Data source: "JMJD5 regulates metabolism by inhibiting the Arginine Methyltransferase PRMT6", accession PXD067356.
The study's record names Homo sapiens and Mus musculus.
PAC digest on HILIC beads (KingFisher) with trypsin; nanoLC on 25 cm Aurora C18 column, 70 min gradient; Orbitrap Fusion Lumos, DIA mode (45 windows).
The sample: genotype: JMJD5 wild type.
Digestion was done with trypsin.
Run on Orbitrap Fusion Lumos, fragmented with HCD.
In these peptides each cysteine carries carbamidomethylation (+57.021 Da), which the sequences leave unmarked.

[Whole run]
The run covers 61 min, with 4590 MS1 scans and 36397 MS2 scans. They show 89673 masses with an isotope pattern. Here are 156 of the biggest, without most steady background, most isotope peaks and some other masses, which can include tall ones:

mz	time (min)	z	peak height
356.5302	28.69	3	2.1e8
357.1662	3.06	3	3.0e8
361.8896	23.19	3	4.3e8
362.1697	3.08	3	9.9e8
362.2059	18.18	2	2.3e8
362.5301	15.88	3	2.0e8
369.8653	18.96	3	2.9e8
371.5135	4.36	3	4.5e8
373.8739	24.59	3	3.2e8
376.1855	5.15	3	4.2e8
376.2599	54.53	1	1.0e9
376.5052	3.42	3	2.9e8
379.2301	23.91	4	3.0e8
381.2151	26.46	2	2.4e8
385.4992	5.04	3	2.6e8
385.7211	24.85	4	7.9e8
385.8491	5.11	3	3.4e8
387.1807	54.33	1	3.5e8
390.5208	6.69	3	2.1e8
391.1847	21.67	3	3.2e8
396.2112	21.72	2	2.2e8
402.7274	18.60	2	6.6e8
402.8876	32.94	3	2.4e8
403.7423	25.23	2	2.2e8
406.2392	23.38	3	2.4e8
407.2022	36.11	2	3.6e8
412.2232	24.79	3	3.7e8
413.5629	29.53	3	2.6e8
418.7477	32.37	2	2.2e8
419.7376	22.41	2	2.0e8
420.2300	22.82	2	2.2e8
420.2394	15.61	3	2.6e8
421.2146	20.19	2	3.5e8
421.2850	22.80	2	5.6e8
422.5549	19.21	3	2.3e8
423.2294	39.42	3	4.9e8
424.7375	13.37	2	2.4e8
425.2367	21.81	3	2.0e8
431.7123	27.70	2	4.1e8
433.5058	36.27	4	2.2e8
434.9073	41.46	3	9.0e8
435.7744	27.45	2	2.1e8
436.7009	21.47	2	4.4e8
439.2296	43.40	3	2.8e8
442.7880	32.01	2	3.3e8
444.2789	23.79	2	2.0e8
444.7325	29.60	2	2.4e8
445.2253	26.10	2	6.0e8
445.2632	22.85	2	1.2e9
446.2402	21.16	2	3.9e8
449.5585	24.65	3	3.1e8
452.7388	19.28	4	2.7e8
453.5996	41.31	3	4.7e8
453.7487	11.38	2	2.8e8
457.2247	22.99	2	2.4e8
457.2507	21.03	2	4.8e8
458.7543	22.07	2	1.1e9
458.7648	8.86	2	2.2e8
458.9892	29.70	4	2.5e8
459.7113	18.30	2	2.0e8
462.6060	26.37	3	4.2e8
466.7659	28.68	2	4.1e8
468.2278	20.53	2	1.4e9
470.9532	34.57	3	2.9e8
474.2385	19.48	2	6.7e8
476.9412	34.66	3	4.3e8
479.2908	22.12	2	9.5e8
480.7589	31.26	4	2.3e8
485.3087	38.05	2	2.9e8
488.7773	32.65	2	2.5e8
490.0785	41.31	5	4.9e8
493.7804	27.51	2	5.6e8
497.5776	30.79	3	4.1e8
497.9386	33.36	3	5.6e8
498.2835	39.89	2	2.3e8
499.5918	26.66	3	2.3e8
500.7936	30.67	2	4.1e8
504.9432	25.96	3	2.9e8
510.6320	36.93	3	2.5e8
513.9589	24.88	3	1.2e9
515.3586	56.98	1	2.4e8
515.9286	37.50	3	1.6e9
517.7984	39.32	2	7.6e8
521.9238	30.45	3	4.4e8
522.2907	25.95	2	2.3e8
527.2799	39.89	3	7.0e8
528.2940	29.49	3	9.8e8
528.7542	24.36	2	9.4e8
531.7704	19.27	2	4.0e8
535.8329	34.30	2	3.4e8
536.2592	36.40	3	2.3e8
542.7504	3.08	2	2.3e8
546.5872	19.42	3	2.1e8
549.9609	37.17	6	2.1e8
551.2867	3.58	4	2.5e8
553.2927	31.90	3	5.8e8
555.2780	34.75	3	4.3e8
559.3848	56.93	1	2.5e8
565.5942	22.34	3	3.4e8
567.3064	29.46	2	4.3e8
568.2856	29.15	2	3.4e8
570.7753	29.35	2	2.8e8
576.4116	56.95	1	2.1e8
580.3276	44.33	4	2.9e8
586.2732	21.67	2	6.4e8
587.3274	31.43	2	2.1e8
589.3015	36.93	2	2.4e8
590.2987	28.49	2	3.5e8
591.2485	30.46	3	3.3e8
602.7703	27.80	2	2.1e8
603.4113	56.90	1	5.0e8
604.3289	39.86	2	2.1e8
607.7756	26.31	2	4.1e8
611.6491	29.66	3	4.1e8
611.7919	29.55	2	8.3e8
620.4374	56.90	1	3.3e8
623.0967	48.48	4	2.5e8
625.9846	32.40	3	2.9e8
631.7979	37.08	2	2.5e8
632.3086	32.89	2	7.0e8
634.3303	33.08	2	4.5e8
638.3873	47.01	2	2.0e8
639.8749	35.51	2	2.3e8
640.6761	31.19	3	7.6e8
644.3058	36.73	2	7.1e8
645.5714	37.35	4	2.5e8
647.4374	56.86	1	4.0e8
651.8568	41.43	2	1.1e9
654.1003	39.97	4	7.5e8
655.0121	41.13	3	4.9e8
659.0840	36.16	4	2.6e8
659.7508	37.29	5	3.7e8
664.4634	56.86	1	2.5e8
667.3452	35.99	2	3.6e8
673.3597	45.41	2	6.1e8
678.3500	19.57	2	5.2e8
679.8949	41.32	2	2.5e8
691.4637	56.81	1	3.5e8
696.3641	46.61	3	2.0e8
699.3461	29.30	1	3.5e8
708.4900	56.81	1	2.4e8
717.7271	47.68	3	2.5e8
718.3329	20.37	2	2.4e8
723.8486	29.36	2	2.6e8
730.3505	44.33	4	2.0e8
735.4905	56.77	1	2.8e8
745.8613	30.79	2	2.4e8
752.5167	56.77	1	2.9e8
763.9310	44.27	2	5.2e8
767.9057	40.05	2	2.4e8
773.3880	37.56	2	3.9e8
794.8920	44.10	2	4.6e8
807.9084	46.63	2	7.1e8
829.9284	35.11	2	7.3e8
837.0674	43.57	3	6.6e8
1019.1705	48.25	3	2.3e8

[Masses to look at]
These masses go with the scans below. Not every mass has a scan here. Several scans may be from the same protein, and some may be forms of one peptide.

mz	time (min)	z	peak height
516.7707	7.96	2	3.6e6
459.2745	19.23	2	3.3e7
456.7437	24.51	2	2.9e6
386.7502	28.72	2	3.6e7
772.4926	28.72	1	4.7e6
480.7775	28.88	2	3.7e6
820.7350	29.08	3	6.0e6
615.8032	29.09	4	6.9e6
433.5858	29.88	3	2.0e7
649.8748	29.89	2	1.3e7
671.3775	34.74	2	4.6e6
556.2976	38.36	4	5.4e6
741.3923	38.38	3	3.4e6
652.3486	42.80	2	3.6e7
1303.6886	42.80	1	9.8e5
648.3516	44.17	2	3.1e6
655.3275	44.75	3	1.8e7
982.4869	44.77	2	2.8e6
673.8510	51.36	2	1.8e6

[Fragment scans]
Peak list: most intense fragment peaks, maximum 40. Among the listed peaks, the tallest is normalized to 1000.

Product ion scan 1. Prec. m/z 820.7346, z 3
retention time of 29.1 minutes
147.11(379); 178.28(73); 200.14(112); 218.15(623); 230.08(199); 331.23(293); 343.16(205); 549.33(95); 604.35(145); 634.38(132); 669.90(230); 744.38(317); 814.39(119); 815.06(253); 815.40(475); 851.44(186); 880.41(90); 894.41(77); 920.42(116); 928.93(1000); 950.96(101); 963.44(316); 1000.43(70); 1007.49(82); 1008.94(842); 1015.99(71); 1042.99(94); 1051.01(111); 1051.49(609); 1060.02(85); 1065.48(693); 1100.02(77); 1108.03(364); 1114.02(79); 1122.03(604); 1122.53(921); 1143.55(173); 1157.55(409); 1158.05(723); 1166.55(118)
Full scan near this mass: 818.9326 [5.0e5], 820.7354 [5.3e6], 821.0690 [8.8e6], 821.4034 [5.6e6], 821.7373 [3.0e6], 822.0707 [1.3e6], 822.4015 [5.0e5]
Fragment assignments:
  147.11 y1 +K
  218.15 y2 +A
  331.23 y3 +L
  604.35 y5 +CI
  851.44 y15 2+
  744.38 y20 3+
  230.08 b2 +ND
  343.16 b3 +L
  928.93 b17 2+
  1008.94 b18 2+ +C
  1065.48 b19 2+ +I
  1122.03 b20 2+ +L
  1157.55 b21 2+ +A
  200.14 y2-H2O
  1051.01 y19-NH3 2+
  920.42 b17-NH3 2+
  1000.43 b18-NH3 2+
  815.06 p-NH3 3+
  815.40 p-NH3 3+ isotope
  1122.53 b20 2+ isotope
  1158.05 b21 2+ isotope
Ranking:
- NDLAETDRGNRLANNSDCILAK (0.90)

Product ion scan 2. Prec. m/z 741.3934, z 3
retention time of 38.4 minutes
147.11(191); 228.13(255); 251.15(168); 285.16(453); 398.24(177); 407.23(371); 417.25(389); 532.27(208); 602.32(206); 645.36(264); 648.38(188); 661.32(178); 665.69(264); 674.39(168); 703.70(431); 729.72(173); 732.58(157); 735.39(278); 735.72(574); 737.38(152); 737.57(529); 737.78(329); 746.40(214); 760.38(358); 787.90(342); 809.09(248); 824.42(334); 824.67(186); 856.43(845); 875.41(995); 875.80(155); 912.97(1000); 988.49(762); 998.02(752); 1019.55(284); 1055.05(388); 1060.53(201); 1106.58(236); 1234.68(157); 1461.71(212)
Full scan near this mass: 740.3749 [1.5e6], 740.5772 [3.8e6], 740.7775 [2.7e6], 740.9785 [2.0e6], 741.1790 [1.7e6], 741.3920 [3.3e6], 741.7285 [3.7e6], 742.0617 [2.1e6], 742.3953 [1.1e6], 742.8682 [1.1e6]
Fragment assignments:
  147.11 y1 +K
  417.25 y4 +GNV
  532.27 y5 +D
  645.36 y6 +I
  760.38 y7 +D
  875.41 y8 +D
  988.49 y9 +I
  602.32 y11 2+ +SK
  1461.71 y13 +EE
  787.90 y14 2+ +I
  856.43 y15 2+ +H
  912.97 y16 2+ +L
  998.02 y18 2+ +GI
  665.69 y18 3+
  1055.05 y19 2+ +N
  703.70 y19 3+
  228.13 b2 +LN
  285.16 b3 +G
  398.24 b4 +I
  648.38 b6 +LH
  1019.55 b9 +IEE
  1106.58 b10 +S
  1234.68 b11 +K
  674.39 b12 2+ +I
  735.39 p-H2O 3+
  735.72 p-NH3 3+
  251.15 LH internal
Ranking:
- LNGILHIEESKIDDIDGNVK (0.99)

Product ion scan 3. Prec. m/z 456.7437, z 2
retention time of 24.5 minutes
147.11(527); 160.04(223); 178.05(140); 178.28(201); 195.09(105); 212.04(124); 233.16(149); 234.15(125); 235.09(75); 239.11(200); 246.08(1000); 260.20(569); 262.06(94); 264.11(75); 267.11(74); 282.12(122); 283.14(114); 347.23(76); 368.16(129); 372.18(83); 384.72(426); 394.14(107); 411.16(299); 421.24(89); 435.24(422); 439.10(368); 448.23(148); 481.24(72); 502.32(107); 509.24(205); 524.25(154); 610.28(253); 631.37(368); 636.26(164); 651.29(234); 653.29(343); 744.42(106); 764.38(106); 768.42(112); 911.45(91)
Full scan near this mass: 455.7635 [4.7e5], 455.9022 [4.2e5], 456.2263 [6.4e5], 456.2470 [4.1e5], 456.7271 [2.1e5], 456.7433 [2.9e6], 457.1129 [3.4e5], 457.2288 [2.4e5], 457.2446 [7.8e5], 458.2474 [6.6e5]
Fragment assignments:
  147.11 y1 +K
  260.20 y2 +I
  502.32 y4 +IE
  631.37 y5 +E
  768.42 y6 +H
  384.72 y6 2+
  282.12 b2 +(carb)-TH
  411.16 b3 +E
  524.25 b4 +I
  653.29 b5 +E
  264.11 b2-H2O
  448.23 p-NH3 2+
  372.18 EIE internal
  509.24 HEIE internal
Ranking:
- (carb)-THEIEIK (0.90)

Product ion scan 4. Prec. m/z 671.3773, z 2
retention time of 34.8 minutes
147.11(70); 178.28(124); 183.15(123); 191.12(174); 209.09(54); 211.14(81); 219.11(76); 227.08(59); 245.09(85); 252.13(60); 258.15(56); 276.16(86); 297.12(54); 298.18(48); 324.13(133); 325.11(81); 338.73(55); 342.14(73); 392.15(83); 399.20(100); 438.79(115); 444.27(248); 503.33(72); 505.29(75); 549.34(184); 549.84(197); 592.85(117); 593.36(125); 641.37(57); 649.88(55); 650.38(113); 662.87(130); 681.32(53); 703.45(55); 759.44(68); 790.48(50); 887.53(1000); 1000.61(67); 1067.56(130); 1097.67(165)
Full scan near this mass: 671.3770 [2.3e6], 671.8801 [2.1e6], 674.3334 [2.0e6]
Fragment assignments:
  147.11 y1 +K
  503.33 y4 +ISR
  703.45 y6 +SI
  790.48 y7 +S
  887.53 y8 +P
  444.27 y8 2+
  1000.61 y9 +L
  1097.67 y10 +P
  549.34 y10 2+
  592.85 y11 2+ +S
  245.09 b2 +(carb)-NS
  342.14 b3 +P
  227.08 b2-H2O
  324.13 b3-H2O
  325.11 b3-NH3
  662.87 p-NH3 2+
  183.15 PL-CO internal
  211.14 PL internal
  298.18 SPL internal
  549.84 y10 2+ isotope
  593.36 y11 2+ isotope
Ranking:
- (carb)-NSPLPSSIISRK (0.90)

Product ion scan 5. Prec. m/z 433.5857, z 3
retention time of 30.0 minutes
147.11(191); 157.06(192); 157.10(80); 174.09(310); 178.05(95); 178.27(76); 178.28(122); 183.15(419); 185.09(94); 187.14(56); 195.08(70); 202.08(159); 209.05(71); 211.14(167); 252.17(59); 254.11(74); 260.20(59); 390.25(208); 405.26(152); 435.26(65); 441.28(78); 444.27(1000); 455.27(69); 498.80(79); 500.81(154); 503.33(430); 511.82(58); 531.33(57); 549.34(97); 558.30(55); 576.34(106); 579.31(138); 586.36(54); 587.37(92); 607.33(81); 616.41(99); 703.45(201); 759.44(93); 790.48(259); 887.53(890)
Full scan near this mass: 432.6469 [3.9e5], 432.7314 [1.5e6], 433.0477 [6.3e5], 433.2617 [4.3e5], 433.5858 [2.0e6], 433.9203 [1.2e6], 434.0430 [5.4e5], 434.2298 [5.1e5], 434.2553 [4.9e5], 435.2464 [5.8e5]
Compared with scan 4, this peptide measures about 43.00 Da lighter. Shared peaks include that scan's y1, y4, y6, y7, y8, y8 2+ and y10 2+. Shifted by that mass: scan 4's b2 to 202.08.
Fragment assignments:
  147.11 y1 +K
  390.25 y3 +SR
  503.33 y4 +I
  252.17 y4 2+
  616.41 y5 +I
  703.45 y6 +S
  790.48 y7 +S
  887.53 y8 +P
  444.27 y8 2+
  500.81 y9 2+ +L
  549.34 y10 2+ +P
  202.08 b2 +NS
  435.26 y8-H2O 2+
  174.09 a2
  157.10 SP-CO internal
  183.15 PL-CO internal
  185.09 SP internal
  211.14 PL internal
Ranking:
- NSPLPSSIISRK (0.99)

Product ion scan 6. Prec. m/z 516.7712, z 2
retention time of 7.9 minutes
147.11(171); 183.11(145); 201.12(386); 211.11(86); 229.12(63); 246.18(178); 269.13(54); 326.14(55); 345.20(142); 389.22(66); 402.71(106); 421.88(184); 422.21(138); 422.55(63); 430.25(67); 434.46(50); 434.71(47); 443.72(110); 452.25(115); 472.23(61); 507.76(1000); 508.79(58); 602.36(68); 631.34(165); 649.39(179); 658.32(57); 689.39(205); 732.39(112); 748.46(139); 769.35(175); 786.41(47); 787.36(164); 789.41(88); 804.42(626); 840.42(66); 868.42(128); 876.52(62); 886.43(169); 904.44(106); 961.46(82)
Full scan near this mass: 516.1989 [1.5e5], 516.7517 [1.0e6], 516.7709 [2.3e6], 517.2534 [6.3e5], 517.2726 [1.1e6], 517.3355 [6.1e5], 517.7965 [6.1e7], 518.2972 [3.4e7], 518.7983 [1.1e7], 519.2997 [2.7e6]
Fragment assignments:
  147.11 y1 +K
  246.18 y2 +V
  602.36 y5 +ARE
  689.39 y6 +S
  345.20 y6 2+
  804.42 y7 +D
  402.71 y7 2+
  452.25 y8 2+ +V
  229.12 b2 +EV
  658.32 b6
  787.36 b7 +E
  886.43 b8 +V
  443.72 b8 2+
  786.41 y7-H2O
  211.11 b2-H2O
  326.14 b3-H2O
  769.35 b7-H2O
  868.42 b8-H2O
  434.71 b8-H2O 2+
  201.12 a2
  507.76 p-H2O 2+
Ranking:
- EVDSAREVK (0.99)

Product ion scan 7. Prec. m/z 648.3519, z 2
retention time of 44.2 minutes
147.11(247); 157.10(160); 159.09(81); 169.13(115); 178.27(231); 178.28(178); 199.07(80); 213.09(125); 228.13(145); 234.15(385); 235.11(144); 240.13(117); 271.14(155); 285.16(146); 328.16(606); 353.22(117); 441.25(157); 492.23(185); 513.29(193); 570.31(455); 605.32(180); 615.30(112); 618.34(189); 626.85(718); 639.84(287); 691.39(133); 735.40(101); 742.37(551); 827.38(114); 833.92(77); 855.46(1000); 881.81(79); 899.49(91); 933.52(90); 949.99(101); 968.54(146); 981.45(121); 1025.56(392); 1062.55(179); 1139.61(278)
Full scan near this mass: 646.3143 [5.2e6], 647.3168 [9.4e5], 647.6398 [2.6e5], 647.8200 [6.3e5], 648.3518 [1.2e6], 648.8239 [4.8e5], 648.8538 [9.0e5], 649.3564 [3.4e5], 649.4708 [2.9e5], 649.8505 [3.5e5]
Fragment assignments:
  147.11 y1 +K
  234.15 y2 +S
  492.23 y4 +EE
  605.32 y5 +I
  742.37 y6 +H
  855.46 y7 +L
  968.54 y8 +I
  1025.56 y9 +G
  513.29 y9 2+
  1139.61 y10 +N
  570.31 y10 2+
  157.10 b1 +(carb)-L
  271.14 b2 +N
  328.16 b3 +G
  441.25 b4 +I
  691.39 b6 +LH
  933.52 b8 +IE
  1062.55 b9 +E
  639.84 p-NH3 2+
  285.16 NGI internal
Ranking:
- (carb)-LNGILHIEESK (0.85)

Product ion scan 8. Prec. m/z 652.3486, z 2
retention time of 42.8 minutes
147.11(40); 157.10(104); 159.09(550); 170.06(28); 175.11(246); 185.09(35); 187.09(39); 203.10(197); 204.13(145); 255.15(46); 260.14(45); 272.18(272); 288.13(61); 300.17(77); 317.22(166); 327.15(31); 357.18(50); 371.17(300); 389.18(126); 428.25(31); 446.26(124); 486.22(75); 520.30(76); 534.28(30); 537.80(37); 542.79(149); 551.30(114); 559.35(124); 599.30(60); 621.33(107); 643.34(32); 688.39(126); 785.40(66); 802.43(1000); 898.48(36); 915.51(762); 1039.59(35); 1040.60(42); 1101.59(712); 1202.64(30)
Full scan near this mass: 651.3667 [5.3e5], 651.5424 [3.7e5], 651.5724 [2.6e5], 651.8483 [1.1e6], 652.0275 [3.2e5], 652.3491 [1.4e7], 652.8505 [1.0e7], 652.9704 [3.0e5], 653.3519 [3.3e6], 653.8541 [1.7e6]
Fragment assignments:
  147.11 y1 +K
  204.13 y2 +G
  317.22 y3 +L
  446.26 y4 +E
  559.35 y5 +L
  688.39 y6 +E
  802.43 y7 +N
  915.51 y8 +I
  1101.59 y9 +W
  551.30 y9 2+
  1202.64 y10 +T
  203.10 b2 +TT
  389.18 b3 +W
  428.25 y4-H2O
  542.79 y9-NH3 2+
  185.09 b2-H2O
  371.17 b3-H2O
  175.11 a2
  643.34 p-H2O 2+
  260.14 TW-CO internal
  272.18 WI-CO internal
  288.13 TW internal
  300.17 WI internal
  357.18 INE internal
  486.22 NELE internal
  159.09 imm. W
Ranking:
- TTWINELELGK (0.99)

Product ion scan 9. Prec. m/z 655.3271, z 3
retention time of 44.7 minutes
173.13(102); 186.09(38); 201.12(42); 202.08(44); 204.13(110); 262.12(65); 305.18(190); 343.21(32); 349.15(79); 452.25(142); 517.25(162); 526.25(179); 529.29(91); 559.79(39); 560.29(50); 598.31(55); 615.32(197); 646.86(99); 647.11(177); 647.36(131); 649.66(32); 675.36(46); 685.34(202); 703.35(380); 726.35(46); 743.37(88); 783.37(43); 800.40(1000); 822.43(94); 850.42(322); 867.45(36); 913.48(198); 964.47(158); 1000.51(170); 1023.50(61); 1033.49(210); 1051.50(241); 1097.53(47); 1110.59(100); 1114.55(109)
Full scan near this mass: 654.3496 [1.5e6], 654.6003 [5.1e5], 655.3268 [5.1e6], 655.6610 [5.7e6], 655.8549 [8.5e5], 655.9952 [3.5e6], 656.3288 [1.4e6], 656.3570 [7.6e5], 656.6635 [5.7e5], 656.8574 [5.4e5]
Fragment assignments:
  204.13 y2 +GK
  305.18 y3 +T
  452.25 y4 +F
  615.32 y5 +Y
  743.37 y6 +Q
  800.40 y7 +G
  913.48 y8 +L
  1000.51 y9 +S
  1114.55 y10 +N
  343.21 b3 +RVS
  529.29 b4 +W
  703.35 b6 +SS
  850.42 b7 +F
  964.47 b8 +N
  1051.50 b9 +S
  526.25 b9 2+
  726.35 y6-NH3
  783.37 y7-NH3
  1097.53 y10-NH3
  598.31 b5-H2O
  685.34 b6-H2O
  1033.49 b9-H2O
  517.25 b9-H2O 2+
  675.36 a6
  822.43 a7
  1023.50 a9
  649.66 p-NH3 3+
  173.13 SL-CO internal
  186.09 GQ internal
  201.12 SL internal
  202.08 NS internal
  262.12 FN internal
  349.15 SFN internal
Ranking:
- RVSWSSFNSLGQYFTGK (0.99)

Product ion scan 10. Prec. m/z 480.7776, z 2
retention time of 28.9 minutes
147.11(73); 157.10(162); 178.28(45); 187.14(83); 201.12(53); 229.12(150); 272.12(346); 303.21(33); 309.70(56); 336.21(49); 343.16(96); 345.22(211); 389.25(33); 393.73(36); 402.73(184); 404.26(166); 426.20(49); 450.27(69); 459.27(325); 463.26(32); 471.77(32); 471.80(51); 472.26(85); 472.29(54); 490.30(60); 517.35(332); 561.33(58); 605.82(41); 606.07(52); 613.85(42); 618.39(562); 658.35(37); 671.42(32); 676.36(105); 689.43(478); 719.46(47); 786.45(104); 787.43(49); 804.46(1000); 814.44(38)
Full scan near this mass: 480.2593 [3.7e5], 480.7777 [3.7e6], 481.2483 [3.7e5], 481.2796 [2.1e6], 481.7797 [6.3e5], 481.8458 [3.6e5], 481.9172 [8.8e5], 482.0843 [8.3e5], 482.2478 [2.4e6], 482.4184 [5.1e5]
Fragment assignments:
  147.11 y1 +K
  303.21 y2 +R
  404.26 y3 +T
  517.35 y4 +L
  618.39 y5 +T
  309.70 y5 2+
  689.43 y6 +A
  345.22 y6 2+
  804.46 y7 +D
  402.73 y7 2+
  157.10 b1 +(carb)-I
  272.12 b2 +D
  343.16 b3 +A
  814.44 b7
  671.42 y6-H2O
  336.21 y6-H2O 2+
  786.45 y7-H2O
  787.43 y7-NH3
  393.73 y7-H2O 2+
  426.20 b4-H2O
  471.77 p-H2O 2+
  472.26 p-NH3 2+
Ranking:
- (carb)-IDATLTRK (0.85)

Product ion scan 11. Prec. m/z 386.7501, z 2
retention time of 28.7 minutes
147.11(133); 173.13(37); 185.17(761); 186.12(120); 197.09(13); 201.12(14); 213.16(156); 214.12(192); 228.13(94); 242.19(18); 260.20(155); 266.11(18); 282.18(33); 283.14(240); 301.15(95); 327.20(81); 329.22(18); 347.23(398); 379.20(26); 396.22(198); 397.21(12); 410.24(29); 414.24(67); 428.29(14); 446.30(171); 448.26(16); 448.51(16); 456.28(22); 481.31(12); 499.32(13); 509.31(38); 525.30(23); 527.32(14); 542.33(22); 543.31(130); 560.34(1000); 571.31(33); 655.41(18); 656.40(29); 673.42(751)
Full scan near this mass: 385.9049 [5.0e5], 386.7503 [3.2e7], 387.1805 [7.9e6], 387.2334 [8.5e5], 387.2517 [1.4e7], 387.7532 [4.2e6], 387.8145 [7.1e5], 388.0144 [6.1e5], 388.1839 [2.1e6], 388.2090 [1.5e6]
Fragment assignments:
  147.11 y1 +K
  260.20 y2 +I
  347.23 y3 +S
  446.30 y4 +V
  560.34 y5 +N
  673.42 y6 +L
  213.16 b2 +VL
  327.20 b3 +N
  242.19 y2-H2O
  329.22 y3-H2O
  428.29 y4-H2O
  542.33 y5-H2O
  543.31 y5-NH3
  655.41 y6-H2O
  656.40 y6-NH3
  185.17 a2
  173.13 SI-CO internal
  186.12 NV-CO internal
  201.12 SI internal
  214.12 NV internal
  228.13 LN internal
  283.14 NVS-H2O internal
  301.15 NVS internal
  414.24 LNVS internal
Ranking:
- VLNVSIK (0.99)

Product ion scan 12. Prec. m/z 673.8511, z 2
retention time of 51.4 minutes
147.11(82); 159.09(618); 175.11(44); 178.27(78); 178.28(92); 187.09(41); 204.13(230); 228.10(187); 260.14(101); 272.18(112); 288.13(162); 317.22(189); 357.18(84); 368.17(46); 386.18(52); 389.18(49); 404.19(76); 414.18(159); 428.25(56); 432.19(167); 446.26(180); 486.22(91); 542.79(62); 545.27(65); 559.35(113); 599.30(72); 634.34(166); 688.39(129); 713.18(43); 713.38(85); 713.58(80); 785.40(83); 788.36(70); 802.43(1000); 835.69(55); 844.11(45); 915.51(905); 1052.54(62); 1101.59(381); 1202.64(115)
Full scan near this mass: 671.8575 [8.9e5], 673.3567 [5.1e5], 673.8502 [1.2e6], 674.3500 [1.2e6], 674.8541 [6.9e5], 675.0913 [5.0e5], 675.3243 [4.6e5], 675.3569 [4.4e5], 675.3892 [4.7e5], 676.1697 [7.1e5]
Compared with scan 8, the neutral mass is about 43.00 Da heavier. The peaks in common include scan 8's y3, y4, y5, y6, y7, y8, y9 and y10. Shifted by that mass: scan 8's b3 to 432.19.
Fragment assignments:
  147.11 y1 +K
  204.13 y2 +G
  317.22 y3 +L
  446.26 y4 +E
  559.35 y5 +L
  688.39 y6 +E
  802.43 y7 +N
  915.51 y8 +I
  1101.59 y9 +W
  1202.64 y10 +T
  432.19 b3 +(carb)-TTW
  545.27 b4 +I
  788.36 b6 +NE
  428.25 y4-H2O
  785.40 y7-NH3
  542.79 y9-NH3 2+
  228.10 b2-H2O
  414.18 b3-H2O
  404.19 a3
  260.14 TW-CO internal
  288.13 TW internal
  357.18 INE internal
  486.22 NELE internal
  159.09 imm. W
Ranking:
- (carb)-TTWINELELGK (0.90)

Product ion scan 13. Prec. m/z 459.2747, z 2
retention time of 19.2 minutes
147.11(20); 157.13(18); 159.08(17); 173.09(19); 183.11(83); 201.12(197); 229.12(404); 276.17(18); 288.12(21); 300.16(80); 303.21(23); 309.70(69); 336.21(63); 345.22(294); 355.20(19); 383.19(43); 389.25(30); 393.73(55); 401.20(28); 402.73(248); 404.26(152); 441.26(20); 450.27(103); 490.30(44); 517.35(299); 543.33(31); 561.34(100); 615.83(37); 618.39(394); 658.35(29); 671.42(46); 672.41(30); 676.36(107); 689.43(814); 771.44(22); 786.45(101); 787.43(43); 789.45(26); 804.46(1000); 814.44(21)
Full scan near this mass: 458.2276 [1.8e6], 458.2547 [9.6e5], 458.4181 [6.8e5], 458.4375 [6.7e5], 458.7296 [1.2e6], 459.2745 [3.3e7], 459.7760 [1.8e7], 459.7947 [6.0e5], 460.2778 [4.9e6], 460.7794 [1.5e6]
Compared with scan 10, the neutral mass is about 43.01 Da lighter. The peaks in common include scan 10's y3, y4, y5, y5 2+, y6, y6 2+, y7 and y7 2+. Shifted by that mass: scan 10's b2 to 229.12, b3 to 300.16, b7 to 771.44.
Fragment assignments:
  147.11 y1 +K
  303.21 y2 +R
  404.26 y3 +T
  517.35 y4 +L
  618.39 y5 +T
  309.70 y5 2+
  689.43 y6 +A
  345.22 y6 2+
  804.46 y7 +D
  402.73 y7 2+
  229.12 b2 +ID
  300.16 b3 +A
  401.20 b4 +T
  771.44 b7 +LTR
  671.42 y6-H2O
  672.41 y6-NH3
  336.21 y6-H2O 2+
  786.45 y7-H2O
  787.43 y7-NH3
  393.73 y7-H2O 2+
  383.19 b4-H2O
  201.12 a2
  450.27 p-H2O 2+
  173.09 AT internal
  288.12 DAT internal
Ranking:
- IDATLTRK (0.99)

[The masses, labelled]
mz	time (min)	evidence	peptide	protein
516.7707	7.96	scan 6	EVDSAREVK	BRIP1
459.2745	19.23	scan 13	IDATLTRK	BRIP1
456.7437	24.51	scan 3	(carb)-THEIEIK	BRIP1
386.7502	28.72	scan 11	VLNVSIK	BRIP1
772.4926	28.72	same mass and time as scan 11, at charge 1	VLNVSIK	BRIP1
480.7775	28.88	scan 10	(carb)-IDATLTRK	BRIP1
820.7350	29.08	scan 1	NDLAETDRGNRLANNSDCILAK	BRIP1
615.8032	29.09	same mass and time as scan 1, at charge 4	NDLAETDRGNRLANNSDCILAK	BRIP1
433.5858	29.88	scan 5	NSPLPSSIISRK	BRIP1
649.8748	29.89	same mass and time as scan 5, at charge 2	NSPLPSSIISRK	BRIP1
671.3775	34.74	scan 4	(carb)-NSPLPSSIISRK	BRIP1
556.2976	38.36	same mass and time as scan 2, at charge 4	LNGILHIEESKIDDIDGNVK	BRIP1
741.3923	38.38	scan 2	LNGILHIEESKIDDIDGNVK	BRIP1
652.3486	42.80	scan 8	TTWINELELGK	BRIP1
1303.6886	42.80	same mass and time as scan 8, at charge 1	TTWINELELGK	BRIP1
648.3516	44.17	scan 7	(carb)-LNGILHIEESK	BRIP1
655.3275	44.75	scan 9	RVSWSSFNSLGQYFTGK	BRIP1
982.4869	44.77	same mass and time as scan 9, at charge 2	RVSWSSFNSLGQYFTGK	BRIP1
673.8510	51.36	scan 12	(carb)-TTWINELELGK	BRIP1

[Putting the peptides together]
- Scans 1, 2, 3, 4, 5, 6, 7, 8, 9, 10, 11, 12 and 13: 10 peptides of Fanconi anemia group J protein (BRIP1, Q9BX63). These scans cover residues 891-897, 955-966, 999-1015, 1079-1086, 1147-1168, 1178-1186 and 1195-1232 of its 1249 residues.